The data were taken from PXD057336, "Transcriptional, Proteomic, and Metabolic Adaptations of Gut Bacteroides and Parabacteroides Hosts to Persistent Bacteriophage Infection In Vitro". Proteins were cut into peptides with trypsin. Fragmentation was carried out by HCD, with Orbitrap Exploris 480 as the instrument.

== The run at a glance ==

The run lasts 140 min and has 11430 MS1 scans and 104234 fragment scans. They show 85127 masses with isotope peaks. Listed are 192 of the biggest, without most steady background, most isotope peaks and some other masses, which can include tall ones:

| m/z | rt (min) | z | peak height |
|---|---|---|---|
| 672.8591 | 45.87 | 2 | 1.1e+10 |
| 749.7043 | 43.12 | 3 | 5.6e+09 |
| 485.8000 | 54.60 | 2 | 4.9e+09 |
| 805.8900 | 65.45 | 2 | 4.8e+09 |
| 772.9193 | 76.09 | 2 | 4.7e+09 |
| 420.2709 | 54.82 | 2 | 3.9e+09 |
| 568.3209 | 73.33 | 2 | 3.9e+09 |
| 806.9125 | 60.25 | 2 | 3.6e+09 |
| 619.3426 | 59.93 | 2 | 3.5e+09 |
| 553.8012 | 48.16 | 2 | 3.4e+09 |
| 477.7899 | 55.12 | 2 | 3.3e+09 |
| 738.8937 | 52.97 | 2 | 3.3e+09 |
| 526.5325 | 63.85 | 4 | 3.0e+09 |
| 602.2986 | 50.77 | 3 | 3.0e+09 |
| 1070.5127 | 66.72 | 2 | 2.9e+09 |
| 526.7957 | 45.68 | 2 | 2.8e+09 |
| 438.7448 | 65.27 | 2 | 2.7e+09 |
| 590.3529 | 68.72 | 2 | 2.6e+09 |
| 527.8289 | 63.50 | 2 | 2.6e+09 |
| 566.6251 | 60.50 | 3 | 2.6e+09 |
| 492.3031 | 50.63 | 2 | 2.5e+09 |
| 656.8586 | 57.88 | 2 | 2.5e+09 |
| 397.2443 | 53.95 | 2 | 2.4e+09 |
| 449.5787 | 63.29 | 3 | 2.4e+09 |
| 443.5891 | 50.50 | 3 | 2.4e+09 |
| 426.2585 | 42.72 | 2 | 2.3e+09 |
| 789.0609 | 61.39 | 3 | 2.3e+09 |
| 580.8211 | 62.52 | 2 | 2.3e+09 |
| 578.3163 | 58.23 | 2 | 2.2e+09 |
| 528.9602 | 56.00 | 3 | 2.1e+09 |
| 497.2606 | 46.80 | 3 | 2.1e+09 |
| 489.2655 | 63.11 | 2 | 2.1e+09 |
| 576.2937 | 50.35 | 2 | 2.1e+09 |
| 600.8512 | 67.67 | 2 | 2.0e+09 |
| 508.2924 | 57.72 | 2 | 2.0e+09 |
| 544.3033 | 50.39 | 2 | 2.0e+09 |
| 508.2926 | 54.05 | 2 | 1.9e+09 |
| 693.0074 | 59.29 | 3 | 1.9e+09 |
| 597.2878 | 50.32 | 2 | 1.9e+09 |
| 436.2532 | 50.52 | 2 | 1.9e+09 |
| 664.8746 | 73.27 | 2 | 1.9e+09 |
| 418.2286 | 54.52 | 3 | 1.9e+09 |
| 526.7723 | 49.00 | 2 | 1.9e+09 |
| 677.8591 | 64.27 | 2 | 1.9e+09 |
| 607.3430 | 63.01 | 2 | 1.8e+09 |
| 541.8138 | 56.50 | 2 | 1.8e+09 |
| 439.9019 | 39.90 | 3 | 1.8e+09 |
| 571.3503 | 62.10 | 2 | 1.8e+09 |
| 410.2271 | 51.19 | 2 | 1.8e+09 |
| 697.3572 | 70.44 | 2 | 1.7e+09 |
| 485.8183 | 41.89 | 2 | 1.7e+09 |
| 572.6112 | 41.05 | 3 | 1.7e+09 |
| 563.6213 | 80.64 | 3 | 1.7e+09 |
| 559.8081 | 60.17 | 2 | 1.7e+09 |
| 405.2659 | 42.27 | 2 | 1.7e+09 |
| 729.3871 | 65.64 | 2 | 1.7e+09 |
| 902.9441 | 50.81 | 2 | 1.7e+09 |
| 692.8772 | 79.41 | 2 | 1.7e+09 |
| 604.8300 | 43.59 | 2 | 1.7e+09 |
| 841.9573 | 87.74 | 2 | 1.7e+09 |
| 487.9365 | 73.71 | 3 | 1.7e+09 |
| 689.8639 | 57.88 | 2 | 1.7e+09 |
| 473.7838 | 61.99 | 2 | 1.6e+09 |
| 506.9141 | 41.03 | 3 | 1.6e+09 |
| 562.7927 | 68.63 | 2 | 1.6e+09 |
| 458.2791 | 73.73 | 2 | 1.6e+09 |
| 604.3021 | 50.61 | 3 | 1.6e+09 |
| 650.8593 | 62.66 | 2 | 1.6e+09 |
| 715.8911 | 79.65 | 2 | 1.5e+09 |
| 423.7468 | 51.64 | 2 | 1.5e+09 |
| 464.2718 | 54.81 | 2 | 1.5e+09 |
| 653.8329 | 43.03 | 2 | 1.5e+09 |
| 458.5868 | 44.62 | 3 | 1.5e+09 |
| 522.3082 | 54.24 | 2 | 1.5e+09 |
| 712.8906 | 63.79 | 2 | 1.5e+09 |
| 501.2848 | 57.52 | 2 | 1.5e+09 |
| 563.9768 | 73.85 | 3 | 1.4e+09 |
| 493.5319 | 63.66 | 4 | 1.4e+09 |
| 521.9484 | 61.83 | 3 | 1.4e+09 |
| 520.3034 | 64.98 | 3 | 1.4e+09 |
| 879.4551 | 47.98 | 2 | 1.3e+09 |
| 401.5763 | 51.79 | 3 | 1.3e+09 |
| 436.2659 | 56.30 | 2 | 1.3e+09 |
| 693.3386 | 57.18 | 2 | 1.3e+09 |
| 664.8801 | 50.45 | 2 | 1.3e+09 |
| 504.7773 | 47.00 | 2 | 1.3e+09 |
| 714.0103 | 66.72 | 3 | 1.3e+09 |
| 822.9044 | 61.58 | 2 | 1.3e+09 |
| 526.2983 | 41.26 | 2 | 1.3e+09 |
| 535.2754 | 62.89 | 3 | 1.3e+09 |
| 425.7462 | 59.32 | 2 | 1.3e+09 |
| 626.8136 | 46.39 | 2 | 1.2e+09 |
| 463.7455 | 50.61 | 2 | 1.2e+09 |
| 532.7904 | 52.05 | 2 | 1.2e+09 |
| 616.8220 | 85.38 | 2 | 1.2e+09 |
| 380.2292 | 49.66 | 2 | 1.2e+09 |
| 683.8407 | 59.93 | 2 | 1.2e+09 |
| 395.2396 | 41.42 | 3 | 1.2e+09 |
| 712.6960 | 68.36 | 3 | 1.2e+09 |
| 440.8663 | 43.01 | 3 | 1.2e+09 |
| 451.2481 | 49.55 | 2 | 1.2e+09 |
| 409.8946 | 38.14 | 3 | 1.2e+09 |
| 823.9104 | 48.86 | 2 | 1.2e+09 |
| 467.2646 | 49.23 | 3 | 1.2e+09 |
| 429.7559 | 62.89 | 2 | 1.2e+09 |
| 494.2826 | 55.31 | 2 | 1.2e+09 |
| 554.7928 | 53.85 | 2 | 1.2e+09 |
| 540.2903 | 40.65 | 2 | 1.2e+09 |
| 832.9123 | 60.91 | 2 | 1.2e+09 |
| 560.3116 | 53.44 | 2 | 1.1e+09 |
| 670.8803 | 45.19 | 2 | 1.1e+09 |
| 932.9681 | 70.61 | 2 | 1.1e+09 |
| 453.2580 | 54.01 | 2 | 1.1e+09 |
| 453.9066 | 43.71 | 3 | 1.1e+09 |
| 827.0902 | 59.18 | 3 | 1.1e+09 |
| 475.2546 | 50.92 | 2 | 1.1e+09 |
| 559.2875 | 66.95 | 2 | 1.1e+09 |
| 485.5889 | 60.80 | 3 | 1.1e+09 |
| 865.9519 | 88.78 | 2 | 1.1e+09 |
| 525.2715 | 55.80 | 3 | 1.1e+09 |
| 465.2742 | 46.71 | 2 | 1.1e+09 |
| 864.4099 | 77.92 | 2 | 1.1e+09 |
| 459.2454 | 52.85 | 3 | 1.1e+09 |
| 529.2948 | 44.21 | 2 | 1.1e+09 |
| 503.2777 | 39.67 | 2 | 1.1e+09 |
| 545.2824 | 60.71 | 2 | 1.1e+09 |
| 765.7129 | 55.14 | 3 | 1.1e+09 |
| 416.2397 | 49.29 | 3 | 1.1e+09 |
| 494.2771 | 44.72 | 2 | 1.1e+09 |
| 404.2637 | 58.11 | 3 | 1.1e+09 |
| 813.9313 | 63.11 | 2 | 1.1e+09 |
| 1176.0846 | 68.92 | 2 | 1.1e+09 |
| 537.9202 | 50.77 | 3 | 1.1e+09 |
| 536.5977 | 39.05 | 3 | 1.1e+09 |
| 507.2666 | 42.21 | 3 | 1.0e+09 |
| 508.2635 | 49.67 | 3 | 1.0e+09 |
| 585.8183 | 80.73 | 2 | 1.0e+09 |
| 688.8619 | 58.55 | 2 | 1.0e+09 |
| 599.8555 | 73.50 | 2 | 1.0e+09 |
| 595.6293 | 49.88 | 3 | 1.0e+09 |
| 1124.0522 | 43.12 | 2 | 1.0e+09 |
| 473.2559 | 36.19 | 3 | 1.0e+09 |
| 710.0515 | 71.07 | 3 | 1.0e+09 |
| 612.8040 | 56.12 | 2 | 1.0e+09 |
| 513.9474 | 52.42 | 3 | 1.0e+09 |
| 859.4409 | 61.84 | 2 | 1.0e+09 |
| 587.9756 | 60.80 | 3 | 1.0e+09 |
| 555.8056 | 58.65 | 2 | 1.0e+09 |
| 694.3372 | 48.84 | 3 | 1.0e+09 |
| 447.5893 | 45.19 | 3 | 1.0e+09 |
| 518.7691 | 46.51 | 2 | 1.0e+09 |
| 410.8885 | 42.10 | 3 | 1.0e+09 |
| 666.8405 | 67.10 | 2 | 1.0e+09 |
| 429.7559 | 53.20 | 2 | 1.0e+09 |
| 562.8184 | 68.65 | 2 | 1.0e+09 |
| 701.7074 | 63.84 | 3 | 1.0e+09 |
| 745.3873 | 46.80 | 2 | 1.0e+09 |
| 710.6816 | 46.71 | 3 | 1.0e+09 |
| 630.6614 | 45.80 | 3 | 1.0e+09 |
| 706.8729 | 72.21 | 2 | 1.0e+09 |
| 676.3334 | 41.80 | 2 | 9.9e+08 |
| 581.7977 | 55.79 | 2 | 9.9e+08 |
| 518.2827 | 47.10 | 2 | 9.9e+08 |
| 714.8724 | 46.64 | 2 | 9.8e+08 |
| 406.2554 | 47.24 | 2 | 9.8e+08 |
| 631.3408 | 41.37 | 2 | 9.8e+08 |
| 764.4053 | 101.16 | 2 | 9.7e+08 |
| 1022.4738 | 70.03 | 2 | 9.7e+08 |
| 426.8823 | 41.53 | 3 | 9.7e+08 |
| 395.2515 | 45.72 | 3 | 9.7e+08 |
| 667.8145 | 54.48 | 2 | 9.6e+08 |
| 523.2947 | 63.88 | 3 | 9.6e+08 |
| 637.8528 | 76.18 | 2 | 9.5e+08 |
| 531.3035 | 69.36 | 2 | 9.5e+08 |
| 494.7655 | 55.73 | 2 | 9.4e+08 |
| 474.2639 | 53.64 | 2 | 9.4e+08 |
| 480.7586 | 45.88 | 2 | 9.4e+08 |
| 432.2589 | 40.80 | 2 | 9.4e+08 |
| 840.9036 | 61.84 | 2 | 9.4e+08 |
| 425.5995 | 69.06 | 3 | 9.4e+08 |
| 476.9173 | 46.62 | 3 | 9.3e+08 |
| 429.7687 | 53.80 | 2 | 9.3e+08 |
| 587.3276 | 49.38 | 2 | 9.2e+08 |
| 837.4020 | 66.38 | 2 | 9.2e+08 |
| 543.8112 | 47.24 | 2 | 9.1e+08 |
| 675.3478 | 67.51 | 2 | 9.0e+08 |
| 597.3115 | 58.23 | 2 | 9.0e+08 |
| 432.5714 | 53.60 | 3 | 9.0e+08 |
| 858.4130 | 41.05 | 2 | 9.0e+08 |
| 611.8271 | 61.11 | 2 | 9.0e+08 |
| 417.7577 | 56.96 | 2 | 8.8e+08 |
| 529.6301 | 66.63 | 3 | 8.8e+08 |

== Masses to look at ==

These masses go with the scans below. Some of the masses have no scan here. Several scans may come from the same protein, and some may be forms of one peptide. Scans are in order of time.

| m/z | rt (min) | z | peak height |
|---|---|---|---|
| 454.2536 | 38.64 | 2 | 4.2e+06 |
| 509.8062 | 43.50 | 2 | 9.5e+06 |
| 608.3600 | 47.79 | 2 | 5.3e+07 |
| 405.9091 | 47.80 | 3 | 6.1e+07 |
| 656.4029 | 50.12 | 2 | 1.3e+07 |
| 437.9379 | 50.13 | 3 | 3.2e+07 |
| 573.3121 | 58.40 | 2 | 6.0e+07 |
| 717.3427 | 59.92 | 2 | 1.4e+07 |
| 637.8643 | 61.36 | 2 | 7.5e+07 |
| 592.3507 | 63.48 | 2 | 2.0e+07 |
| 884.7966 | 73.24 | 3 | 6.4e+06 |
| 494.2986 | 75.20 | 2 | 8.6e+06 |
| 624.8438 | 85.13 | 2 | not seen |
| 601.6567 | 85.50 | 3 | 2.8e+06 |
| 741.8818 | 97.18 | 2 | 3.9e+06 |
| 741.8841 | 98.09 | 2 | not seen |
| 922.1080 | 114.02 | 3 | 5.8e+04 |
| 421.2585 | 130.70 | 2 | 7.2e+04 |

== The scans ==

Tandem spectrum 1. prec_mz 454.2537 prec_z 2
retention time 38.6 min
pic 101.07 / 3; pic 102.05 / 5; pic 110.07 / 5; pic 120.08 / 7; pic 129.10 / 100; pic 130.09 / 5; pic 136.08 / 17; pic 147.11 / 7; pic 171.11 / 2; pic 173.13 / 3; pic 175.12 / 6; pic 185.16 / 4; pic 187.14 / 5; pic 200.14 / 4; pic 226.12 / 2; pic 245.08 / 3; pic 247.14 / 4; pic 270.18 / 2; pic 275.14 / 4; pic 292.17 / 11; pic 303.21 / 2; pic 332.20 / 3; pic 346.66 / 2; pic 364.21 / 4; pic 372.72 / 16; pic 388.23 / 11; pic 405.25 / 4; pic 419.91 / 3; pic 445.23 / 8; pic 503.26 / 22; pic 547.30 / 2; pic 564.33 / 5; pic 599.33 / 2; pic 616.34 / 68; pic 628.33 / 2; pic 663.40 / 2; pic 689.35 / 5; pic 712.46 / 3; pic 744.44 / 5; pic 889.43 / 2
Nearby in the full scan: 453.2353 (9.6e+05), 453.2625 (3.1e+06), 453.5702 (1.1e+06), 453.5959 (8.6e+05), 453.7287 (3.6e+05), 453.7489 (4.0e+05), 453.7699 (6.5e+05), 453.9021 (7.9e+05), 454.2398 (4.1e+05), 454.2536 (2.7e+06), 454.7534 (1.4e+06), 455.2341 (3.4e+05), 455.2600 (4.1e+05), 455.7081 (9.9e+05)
Labelled peaks: [(616.34, "y5"), (503.26, "y4"), (136.08, "imm. Y"), (372.72, "y6²⁺"), (388.23, "y3"), (292.17, "b2"), (175.12, "y1"), (744.44, "y6"), (405.25, "b3"), (275.14, "b2-NH3"), (364.21, "y6-NH3²⁺")]
Candidates, best first:
* YKIDVNR 0.99
Source protein: DUF4251 domain-containing protein (BILFYP9_00689, A0A6N2RQ46, Bacteroides intestinalis)

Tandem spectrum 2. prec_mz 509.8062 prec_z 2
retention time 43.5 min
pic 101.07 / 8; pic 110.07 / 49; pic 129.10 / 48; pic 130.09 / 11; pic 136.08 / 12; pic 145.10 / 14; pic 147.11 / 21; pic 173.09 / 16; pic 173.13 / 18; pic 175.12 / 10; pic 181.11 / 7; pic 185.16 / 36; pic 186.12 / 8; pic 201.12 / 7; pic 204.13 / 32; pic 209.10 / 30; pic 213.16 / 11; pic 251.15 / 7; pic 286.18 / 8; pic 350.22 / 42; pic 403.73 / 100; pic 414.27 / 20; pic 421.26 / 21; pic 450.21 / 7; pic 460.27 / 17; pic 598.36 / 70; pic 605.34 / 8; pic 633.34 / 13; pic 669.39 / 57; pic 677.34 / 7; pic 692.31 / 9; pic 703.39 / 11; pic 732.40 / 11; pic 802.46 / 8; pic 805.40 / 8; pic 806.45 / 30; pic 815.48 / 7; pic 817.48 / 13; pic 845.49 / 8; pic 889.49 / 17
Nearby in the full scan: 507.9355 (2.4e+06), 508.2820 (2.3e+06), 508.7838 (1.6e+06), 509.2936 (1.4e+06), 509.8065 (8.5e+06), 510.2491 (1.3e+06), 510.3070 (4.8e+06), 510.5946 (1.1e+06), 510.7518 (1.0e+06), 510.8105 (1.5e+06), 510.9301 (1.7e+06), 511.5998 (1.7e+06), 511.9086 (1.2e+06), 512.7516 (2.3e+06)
Labelled peaks: [(403.73, "y8²⁺"), (598.36, "y6"), (669.39, "y7"), (110.07, "imm. H"), (129.10, "y1-H2O"), (350.22, "b3"), (185.16, "a2"), (204.13, "y2"), (209.10, "internal HA"), (806.45, "y8"), (147.11, "y1"), (421.26, "b4"), (414.27, "y4"), (460.27, "y9²⁺"), (213.16, "b2"), (130.09, "y1-NH3"), (186.12, "y2-H2O"), (605.34, "b6"), (181.11, "internal HA-CO"), (815.48, "b8"), (251.15, "internal LH")]
Candidates, best first:
* VLHAPSPIGK 0.99
Source protein: CDP-alcohol phosphatidyltransferase (BILFYP9_02541, A0A6N2VBH4, Bacteroides intestinalis)
Likely co-fragmented peptide: TALVSVYHK/2 at m/z 509.29, with b2 173.09, b3 286.18, y5 633.34, y6 732.40, y7 845.49

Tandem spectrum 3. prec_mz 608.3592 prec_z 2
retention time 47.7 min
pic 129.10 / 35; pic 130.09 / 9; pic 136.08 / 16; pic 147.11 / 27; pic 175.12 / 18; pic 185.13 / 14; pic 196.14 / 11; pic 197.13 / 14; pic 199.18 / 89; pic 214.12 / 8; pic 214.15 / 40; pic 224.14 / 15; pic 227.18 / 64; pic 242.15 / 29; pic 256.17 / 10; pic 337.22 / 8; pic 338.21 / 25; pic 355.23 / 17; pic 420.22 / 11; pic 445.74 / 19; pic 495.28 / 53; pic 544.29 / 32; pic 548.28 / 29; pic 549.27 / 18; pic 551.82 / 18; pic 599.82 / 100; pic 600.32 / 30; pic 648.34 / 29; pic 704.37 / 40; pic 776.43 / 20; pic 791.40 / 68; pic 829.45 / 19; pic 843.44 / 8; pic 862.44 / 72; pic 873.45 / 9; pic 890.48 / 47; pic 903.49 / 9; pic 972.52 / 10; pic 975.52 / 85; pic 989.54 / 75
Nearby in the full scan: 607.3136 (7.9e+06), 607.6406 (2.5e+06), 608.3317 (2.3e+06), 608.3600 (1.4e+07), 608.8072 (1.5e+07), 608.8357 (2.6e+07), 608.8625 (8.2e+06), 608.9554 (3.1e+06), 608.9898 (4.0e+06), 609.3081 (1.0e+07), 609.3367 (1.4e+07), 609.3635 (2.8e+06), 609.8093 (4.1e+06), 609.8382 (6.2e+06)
Labelled peaks: [(199.18, "a2"), (989.54, "y8"), (227.18, "b2"), (495.28, "y8²⁺"), (890.48, "y7"), (129.10, "y1-H2O"), (648.34, "y5"), (147.11, "y1"), (776.43, "y6"), (445.74, "y7²⁺"), (549.27, "y4"), (551.82, "y9²⁺"), (420.22, "y3"), (972.52, "y8-NH3"), (130.09, "y1-NH3"), (873.45, "y7-NH3")]
Candidates, best first:
* LIVNKVEC(+57.02)IK 0.99
Source protein: L-arabinose isomerase (araA, A0A3E4KTX4, Bacteroides intestinalis)
Likely co-fragmented peptide: QLLASGVGQTSR/2 at m/z 608.84, with y1 175.12, b2 242.15, b3 355.23, y5 548.28, y7 704.37, y8 791.40, y9 862.44, y10 975.52

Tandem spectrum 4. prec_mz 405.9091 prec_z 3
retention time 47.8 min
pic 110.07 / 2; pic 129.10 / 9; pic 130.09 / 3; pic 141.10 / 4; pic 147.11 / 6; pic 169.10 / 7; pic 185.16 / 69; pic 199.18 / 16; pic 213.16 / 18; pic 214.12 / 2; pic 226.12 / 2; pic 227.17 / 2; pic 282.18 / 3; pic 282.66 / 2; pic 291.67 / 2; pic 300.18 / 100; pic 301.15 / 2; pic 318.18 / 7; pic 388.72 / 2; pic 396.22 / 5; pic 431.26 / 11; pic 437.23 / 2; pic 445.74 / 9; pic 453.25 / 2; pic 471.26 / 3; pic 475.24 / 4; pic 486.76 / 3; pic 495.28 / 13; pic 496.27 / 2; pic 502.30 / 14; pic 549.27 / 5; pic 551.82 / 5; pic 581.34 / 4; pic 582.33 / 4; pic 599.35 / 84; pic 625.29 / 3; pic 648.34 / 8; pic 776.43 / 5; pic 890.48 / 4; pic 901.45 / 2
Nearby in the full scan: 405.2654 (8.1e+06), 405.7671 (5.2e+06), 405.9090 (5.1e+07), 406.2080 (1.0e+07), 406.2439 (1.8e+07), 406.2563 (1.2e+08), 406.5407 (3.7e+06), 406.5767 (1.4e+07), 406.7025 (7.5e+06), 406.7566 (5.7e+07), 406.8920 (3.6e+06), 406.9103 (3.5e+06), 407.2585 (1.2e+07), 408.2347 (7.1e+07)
Same neutral mass as scan 3, in a different charge state and at about the same time. The peaks in common include scan 3's y1, y4, y5, y6, y7, y7²⁺, y8²⁺ and y9²⁺.
Labelled peaks: [(199.18, "a2"), (495.28, "y8²⁺"), (445.74, "y7²⁺"), (129.10, "y1-H2O"), (648.34, "y5"), (147.11, "y1"), (776.43, "y6"), (549.27, "y4"), (551.82, "y9²⁺"), (890.48, "y7"), (130.09, "y1-NH3"), (486.76, "y8-NH3²⁺"), (388.72, "y6²⁺"), (227.17, "b2"), (437.23, "y7-NH3²⁺")]
Candidates, best first:
* LIVNKVEC(+57.02)IK 0.99
Source protein: L-arabinose isomerase (araA, A0A3E4KTX4, Bacteroides intestinalis)
Likely co-fragmented peptide: VIPALNGK/2 at m/z 406.26, with b2 213.16, y3 318.18, y4 431.26, y5 502.30, y6 599.35

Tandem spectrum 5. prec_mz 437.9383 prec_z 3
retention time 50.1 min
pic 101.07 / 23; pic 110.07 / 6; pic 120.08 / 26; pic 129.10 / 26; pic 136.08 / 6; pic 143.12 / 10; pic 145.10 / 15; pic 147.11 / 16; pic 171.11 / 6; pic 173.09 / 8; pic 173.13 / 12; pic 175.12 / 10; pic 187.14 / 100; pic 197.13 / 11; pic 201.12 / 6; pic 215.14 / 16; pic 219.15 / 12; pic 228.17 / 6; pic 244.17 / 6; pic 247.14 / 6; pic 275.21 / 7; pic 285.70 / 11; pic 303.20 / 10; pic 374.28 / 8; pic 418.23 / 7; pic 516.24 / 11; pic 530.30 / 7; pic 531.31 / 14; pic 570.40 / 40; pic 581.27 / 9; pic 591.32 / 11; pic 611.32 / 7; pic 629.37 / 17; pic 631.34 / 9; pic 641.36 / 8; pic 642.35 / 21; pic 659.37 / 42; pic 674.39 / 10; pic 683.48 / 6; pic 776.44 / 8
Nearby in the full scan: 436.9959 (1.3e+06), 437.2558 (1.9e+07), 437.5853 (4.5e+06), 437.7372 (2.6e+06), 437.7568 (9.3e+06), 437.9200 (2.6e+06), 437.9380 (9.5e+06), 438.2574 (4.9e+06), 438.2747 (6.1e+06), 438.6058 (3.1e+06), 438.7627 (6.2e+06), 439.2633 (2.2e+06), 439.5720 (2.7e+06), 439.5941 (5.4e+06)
Labelled peaks: [(570.40, "y5"), (129.10, "y1-H2O"), (101.07, "imm. Q"), (147.11, "y1"), (145.10, "a2"), (285.70, "y5²⁺"), (516.24, "b5"), (374.28, "y3"), (173.09, "b2"), (275.21, "y2"), (611.32, "b6-H2O"), (683.48, "y6")]
Candidates, best first:
* TATNQLLPVVKK 0.99
Source protein: Zinc metalloprotease (rseP, A0A414LGL1, Bacteroides intestinalis)

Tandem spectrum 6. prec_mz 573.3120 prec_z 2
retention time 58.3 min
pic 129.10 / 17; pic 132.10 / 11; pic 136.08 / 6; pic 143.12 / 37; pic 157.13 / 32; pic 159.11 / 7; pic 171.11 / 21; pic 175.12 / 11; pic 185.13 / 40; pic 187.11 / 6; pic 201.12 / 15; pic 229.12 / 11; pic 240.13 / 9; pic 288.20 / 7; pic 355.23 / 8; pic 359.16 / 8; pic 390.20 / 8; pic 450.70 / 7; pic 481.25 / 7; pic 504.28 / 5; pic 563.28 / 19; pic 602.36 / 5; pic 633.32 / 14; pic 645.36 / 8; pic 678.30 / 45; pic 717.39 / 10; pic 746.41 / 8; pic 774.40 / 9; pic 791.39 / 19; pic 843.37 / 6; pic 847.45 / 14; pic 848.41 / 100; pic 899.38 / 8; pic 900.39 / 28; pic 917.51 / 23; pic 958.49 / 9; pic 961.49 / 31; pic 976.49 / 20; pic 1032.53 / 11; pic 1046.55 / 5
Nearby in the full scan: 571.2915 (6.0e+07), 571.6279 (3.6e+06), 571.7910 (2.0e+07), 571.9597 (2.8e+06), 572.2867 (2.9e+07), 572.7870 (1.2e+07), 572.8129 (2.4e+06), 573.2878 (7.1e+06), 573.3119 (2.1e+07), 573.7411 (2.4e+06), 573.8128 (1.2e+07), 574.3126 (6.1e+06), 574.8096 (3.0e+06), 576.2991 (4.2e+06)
Labelled peaks: [(848.41, "y8"), (678.30, "y6"), (185.13, "b2"), (157.13, "a2"), (961.49, "y9"), (563.28, "y5"), (791.39, "y7"), (201.12, "internal ID-CO"), (229.12, "internal ID"), (1032.53, "y10"), (175.12, "y1"), (355.23, "b4"), (481.25, "y9²⁺")]
Candidates, best first:
* LAIGIDSETAR 0.99
Source protein: L-arabinose isomerase (araA, A0A3E4KTX4, Bacteroides intestinalis)
Likely co-fragmented peptide: AVETLEDTLR/2 at m/z 573.80, with b2 171.11, y2 288.20, y4 504.28, y5 633.32, y6 746.41, y7 847.45, y8 976.49

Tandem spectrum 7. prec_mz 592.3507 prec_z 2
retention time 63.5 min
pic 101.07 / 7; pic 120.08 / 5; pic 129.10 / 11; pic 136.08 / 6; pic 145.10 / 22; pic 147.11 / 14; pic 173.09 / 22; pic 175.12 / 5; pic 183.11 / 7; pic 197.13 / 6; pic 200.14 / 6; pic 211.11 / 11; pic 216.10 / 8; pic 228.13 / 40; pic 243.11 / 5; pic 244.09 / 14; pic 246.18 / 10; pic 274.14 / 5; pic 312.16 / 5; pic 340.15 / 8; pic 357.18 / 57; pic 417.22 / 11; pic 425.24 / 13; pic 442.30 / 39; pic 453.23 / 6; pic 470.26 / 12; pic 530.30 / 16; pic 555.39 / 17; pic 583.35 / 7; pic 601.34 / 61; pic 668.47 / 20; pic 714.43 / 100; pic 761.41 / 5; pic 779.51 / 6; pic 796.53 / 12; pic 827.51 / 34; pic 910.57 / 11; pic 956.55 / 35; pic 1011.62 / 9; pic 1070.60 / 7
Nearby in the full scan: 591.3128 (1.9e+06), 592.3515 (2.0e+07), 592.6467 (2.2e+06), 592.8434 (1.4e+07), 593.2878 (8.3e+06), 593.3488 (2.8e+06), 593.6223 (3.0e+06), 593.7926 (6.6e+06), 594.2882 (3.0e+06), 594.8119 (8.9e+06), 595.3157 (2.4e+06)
Compared with scan 5, the neutral mass is about 128.11 Da lighter. Recurring here: scan 5's b2 and y1. Shifted by that mass: scan 5's y6 to 555.39 (y5 here).
Labelled peaks: [(442.30, "y4"), (173.09, "b2"), (145.10, "a2"), (668.47, "y6"), (555.39, "y5"), (147.11, "y1"), (796.53, "y7"), (129.10, "y1-H2O"), (910.57, "y8"), (246.18, "y2"), (1011.62, "y9"), (583.35, "prec-H2O²⁺"), (101.07, "imm. Q"), (779.51, "y7-NH3"), (274.14, "b3")]
Candidates, best first:
* TATNQLLPVVK 0.90
Source protein: Zinc metalloprotease (rseP, A0A414LGL1, Bacteroides intestinalis)
Likely co-fragmented peptide: LNEIIALQNR/2 at m/z 592.34, with y1 175.12, b2 228.13, b3 357.18, y3 417.22, b4 470.26, y4 530.30, y5 601.34, y6 714.43, y7 827.51, y8 956.55, y9 1070.60

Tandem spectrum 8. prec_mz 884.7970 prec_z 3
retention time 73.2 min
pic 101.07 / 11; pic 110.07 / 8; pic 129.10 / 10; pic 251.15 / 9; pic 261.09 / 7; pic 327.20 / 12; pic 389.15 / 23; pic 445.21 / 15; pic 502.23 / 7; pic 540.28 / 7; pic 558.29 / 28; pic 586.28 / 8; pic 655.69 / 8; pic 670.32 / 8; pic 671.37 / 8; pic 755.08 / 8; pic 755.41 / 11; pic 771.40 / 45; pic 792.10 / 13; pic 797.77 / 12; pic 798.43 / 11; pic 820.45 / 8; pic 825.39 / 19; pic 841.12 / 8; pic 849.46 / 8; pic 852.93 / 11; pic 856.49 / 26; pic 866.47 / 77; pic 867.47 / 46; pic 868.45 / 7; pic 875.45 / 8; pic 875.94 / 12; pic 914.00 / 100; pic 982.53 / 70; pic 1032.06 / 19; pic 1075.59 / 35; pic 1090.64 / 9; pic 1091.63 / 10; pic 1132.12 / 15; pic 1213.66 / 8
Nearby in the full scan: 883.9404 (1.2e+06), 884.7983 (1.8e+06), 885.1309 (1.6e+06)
Labelled peaks: -
Candidates, best first: no peptide assigned

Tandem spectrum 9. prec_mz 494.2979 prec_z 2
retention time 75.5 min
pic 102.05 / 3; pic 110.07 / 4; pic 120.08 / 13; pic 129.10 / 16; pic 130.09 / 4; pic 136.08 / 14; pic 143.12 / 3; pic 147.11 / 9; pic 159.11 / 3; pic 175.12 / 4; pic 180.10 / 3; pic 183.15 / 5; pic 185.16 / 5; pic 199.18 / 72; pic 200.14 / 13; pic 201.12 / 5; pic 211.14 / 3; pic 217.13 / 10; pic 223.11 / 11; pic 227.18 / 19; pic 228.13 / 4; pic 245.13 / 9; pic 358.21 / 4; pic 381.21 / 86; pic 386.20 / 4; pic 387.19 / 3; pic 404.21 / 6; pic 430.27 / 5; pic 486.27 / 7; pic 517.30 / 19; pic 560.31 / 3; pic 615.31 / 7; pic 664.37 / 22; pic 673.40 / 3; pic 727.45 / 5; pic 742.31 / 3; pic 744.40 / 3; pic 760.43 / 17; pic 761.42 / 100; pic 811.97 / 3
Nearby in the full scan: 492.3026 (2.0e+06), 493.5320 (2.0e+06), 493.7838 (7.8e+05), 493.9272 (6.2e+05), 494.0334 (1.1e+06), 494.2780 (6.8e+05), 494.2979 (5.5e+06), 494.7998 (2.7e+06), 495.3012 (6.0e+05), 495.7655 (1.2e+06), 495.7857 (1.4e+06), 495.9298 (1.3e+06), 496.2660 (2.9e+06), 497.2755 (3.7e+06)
Labelled peaks: [(761.42, "y6"), (381.21, "y6²⁺"), (199.18, "a2"), (664.37, "y5"), (227.18, "b2"), (517.30, "y4"), (129.10, "y1-H2O"), (120.08, "imm. F"), (217.13, "internal PF-CO"), (245.13, "internal PF"), (147.11, "y1"), (615.31, "internal PFLQE"), (486.27, "internal PFLQ"), (404.21, "y3"), (183.15, "internal IP-CO"), (358.21, "internal IPF"), (130.09, "y1-NH3"), (386.20, "y3-H2O"), (102.05, "imm. E"), (211.14, "internal IP"), (387.19, "y3-NH3")]
Candidates, best first:
* IIPFLQEK 0.90
* IIPFIQEK 0.10
The sequence fits with Ile and with Leu.
Source protein: Uracil-DNA glycosylase family protein (DWW10_03735, A0A412YID1, Bacteroides intestinalis)

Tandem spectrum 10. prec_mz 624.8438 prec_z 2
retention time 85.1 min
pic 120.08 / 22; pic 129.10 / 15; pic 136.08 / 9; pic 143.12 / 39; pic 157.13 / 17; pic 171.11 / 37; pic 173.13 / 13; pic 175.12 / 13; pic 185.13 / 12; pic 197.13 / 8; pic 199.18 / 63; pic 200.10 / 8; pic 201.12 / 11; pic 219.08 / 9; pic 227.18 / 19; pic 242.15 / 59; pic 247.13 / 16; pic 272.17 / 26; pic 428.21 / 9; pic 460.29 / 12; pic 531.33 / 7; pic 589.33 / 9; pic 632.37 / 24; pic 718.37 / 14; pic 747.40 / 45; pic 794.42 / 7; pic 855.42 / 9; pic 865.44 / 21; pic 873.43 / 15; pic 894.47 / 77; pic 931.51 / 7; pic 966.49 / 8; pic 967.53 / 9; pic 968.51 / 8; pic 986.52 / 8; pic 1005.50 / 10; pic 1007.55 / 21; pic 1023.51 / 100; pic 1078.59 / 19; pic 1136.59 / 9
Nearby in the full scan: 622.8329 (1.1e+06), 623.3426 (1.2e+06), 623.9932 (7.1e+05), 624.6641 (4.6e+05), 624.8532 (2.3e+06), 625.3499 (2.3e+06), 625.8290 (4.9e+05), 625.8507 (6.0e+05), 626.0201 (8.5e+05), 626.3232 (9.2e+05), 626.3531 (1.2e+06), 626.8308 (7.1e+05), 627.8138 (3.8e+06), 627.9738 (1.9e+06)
Labelled peaks: [(894.47, "y8"), (242.15, "b3"), (747.40, "y7"), (143.12, "a2"), (171.11, "b2"), (632.37, "y6"), (120.08, "imm. F"), (1007.55, "y9"), (1078.59, "y10"), (157.13, "internal IA-CO"), (718.37, "b7"), (175.12, "y1"), (185.13, "internal IA"), (460.29, "y4"), (531.33, "y5")]
Candidates, best first:
* GIALFDTATAIR 0.90
Source protein: Uracil-DNA glycosylase family protein (DWW10_03735, A0A412YID1, Bacteroides intestinalis)

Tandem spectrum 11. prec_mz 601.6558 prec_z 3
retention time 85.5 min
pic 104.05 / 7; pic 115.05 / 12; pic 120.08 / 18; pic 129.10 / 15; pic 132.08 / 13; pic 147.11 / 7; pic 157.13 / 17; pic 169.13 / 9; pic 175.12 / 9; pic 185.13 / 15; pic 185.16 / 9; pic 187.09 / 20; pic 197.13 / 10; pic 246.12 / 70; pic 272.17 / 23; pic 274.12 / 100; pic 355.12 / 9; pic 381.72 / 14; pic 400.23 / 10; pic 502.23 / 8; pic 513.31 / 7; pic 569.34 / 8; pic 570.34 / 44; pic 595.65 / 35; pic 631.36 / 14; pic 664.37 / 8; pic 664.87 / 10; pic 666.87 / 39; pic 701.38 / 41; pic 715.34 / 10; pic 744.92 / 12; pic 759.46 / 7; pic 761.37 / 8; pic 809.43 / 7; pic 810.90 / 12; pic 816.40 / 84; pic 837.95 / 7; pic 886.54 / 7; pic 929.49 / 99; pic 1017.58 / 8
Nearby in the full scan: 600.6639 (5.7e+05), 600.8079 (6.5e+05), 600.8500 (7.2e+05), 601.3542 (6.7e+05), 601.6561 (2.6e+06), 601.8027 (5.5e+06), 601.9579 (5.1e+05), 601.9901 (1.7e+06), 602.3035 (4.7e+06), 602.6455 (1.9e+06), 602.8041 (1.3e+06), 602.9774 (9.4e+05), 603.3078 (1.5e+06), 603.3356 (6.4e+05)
Labelled peaks: [(666.87, "y12²⁺"), (595.65, "prec-H2O³⁺"), (120.08, "imm. F"), (631.36, "y11²⁺"), (381.72, "y6²⁺"), (744.92, "y14²⁺"), (355.12, "b4-NH3"), (175.12, "y1"), (809.43, "y15²⁺"), (837.95, "y16²⁺")]
Candidates, best first:
* QGEGVAATIVDLGNRFR 0.90
Source protein: L-arabinose isomerase (araA, A0A3E4KTX4, Bacteroides intestinalis)
Likely co-fragmented peptide: SWLDMGLQPR/2 at m/z 601.80, with y2 272.17, b2 274.12, y3 400.23, b4 502.23, y4 513.31, y5 570.34, y6 701.38, y7 816.40, y8 929.49

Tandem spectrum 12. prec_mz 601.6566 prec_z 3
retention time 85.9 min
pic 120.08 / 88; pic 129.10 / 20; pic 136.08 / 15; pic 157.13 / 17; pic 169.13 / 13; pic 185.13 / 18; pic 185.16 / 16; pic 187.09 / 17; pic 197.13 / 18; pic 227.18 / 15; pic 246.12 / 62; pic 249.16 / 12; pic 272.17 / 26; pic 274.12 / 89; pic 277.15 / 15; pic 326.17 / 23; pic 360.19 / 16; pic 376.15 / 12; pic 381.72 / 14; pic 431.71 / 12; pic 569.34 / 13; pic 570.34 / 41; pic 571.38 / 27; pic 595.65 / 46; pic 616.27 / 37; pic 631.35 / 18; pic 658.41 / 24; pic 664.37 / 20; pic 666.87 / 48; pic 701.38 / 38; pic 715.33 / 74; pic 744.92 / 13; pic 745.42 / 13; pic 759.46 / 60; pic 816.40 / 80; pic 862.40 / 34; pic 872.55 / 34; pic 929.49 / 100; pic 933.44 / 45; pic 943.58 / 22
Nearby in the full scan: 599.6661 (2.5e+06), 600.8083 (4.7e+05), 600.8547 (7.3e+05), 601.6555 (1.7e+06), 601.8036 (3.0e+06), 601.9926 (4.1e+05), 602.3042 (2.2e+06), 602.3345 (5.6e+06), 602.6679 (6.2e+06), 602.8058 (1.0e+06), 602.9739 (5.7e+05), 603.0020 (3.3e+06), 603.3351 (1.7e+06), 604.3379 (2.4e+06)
Same precursor as scan 11 and at about the same time. Shared peaks include scan 11's y6²⁺, y11²⁺, y12²⁺ and y14²⁺.
Labelled peaks: [(120.08, "imm. F"), (666.87, "y12²⁺"), (595.65, "prec-H2O³⁺"), (631.35, "y11²⁺"), (381.72, "y6²⁺"), (745.42, "y6-NH3"), (744.92, "y14²⁺")]
Candidates, best first:
* QGEGVAATIVDLGNRFR 0.90
Source protein: L-arabinose isomerase (araA, A0A3E4KTX4, Bacteroides intestinalis)
Likely co-fragmented peptide: SWLDMGLQPR/2 at m/z 601.80, with y2 272.17, b2 274.12, y5 570.34, y6 701.38, y7 816.40, y8 929.49

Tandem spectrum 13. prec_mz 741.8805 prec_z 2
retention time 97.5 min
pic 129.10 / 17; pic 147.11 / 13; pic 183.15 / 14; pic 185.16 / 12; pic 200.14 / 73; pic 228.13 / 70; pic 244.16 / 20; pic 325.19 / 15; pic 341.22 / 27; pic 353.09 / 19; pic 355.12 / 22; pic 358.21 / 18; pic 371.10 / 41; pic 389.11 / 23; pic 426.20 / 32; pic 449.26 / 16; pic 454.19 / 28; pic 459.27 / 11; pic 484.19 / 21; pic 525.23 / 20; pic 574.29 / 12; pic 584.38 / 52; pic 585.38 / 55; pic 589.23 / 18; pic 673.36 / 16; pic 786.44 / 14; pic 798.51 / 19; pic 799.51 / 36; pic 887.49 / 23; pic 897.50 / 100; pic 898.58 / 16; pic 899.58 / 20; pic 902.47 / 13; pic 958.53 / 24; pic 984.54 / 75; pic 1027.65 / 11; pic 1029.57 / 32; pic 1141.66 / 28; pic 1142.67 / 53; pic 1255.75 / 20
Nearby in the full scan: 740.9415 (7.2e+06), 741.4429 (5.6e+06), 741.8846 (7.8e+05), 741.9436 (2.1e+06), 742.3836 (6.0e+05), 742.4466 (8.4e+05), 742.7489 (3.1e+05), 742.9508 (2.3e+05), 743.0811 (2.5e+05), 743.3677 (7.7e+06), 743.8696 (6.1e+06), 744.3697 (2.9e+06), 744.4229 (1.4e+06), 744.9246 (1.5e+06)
Labelled peaks: [(426.20, "a5"), (1029.57, "y10"), (454.19, "b5"), (958.53, "y9"), (887.49, "y8"), (355.12, "b4"), (525.23, "b6"), (673.36, "y6"), (786.44, "y7"), (574.29, "y5"), (459.27, "y4")]
Candidates, best first:
* (-17.03)-QGEGVAATIVDLGNR 0.99
Source protein: L-arabinose isomerase (araA, A0A3E4KTX4, Bacteroides intestinalis)
Likely co-fragmented peptide: NLIDQVTIPAGVLK/2 at m/z 740.94, with y1 147.11, b2 228.13, b3 341.22, y6 584.38, y8 798.51, b8 897.50

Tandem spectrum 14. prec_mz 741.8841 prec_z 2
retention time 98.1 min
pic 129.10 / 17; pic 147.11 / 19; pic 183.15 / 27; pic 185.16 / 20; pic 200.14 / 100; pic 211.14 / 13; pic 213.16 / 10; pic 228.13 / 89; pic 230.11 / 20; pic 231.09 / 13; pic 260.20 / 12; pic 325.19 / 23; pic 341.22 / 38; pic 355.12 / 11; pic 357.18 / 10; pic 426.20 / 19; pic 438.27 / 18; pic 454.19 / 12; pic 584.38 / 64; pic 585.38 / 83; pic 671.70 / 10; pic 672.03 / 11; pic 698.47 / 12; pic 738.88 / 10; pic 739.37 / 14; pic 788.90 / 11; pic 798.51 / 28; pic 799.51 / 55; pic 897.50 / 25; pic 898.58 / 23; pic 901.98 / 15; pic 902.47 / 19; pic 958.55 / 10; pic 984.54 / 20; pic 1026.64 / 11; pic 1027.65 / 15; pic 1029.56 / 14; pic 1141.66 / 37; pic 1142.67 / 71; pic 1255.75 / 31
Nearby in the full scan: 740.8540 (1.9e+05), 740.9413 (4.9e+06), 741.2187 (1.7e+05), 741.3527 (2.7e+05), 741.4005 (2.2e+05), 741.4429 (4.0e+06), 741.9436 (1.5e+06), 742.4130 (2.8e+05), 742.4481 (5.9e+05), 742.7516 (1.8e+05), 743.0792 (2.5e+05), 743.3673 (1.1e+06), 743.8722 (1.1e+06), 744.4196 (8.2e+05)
The same precursor as scan 13. Shared peaks include scan 13's b4, b5, y9 and y10.
Labelled peaks: [(426.20, "a5"), (1029.56, "y10"), (454.19, "b5"), (355.12, "b4"), (958.55, "y9")]
Candidates, best first:
* (-17.03)-QGEGVAATIVDLGNR 0.60
* something else 0.40
Source protein: L-arabinose isomerase (araA, A0A3E4KTX4, Bacteroides intestinalis), if the peptide is right
Likely co-fragmented peptide: NLIDQVTIPAGVLK/2 at m/z 740.94, with y1 147.11, b2 228.13, y2 260.20, b3 341.22, y6 584.38, y8 798.51, b8 897.50

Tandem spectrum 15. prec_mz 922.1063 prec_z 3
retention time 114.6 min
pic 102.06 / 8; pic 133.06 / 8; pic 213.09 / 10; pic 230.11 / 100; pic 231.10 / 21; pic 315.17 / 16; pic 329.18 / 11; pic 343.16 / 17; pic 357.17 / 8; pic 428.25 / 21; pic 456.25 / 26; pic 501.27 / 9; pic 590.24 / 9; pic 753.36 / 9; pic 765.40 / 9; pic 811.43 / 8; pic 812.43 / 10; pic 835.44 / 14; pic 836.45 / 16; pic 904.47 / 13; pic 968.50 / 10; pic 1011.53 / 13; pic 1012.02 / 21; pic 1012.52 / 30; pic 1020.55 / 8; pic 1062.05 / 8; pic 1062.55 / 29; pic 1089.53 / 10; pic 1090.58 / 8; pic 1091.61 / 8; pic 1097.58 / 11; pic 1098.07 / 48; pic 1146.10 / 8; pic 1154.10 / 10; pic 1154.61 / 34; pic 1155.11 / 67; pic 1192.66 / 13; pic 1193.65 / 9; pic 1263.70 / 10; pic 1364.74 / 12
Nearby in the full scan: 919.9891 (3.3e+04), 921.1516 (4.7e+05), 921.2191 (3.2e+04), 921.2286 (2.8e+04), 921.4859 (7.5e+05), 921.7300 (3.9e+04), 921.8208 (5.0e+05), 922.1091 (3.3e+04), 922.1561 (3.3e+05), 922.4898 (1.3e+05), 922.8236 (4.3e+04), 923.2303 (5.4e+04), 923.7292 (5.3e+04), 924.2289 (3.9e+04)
Labelled peaks: -
Candidates, best first: none found

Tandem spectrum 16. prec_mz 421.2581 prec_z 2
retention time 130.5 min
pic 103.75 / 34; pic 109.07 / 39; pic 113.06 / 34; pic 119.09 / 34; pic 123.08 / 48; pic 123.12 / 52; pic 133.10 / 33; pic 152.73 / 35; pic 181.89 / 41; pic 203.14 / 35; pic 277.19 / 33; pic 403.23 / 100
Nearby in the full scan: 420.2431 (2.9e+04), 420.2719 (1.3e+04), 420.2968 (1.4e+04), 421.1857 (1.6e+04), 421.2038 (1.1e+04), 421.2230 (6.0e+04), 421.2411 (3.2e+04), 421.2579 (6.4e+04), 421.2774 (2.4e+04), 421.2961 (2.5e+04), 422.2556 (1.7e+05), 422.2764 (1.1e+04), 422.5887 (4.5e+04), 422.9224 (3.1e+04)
Labelled peaks: -
Candidates, best first: not identified

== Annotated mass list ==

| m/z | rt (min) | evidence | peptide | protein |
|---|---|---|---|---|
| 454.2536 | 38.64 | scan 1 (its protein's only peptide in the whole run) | YKIDVNR | DUF4251 domain-containing protein (A0A6N2RQ46) (rests on one peptide) |
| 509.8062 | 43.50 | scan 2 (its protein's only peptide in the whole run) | VLHAPSPIGK | CDP-alcohol phosphatidyltransferase (A0A6N2VBH4) (rests on one peptide) |
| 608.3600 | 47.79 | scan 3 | LIVNKVEC(+57.02)IK | araA |
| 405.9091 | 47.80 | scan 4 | LIVNKVEC(+57.02)IK | araA |
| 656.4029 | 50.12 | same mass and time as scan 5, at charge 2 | TATNQLLPVVKK | rseP |
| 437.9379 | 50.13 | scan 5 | TATNQLLPVVKK | rseP |
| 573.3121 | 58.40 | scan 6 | LAIGIDSETAR | araA |
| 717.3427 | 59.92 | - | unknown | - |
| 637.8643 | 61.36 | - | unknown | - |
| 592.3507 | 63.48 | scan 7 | TATNQLLPVVK | rseP |
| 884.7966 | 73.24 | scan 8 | unknown | - |
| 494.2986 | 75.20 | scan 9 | IIPFLQEK | Uracil-DNA glycosylase family protein (A0A412YID1) |
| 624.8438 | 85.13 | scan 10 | GIALFDTATAIR | Uracil-DNA glycosylase family protein (A0A412YID1) |
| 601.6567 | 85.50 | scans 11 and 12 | QGEGVAATIVDLGNRFR | araA |
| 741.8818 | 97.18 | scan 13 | (-17.03)-QGEGVAATIVDLGNR | araA |
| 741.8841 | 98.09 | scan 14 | (-17.03)-QGEGVAATIVDLGNR (uncertain) | araA, if the peptide is right |
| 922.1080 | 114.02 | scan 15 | unknown | - |
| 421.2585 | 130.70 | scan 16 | unknown | - |

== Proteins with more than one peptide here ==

- Scans 3, 4, 6, 11, 12 and 13: 4 peptides of L-arabinose isomerase (araA, A0A3E4KTX4, Bacteroides intestinalis). These scans cover residues 371-381 and 388-414 of its 502 residues. Scan 14 may belong here too.
- Scans 5 and 7: 2 peptides of Zinc metalloprotease (rseP, A0A414LGL1, Bacteroides intestinalis). These scans cover residues 303-314 of its 444 residues.
- Scans 9 and 10: 2 peptides of Uracil-DNA glycosylase family protein (DWW10_03735, A0A412YID1, Bacteroides intestinalis). These scans cover residues 72-91 of its 191 residues.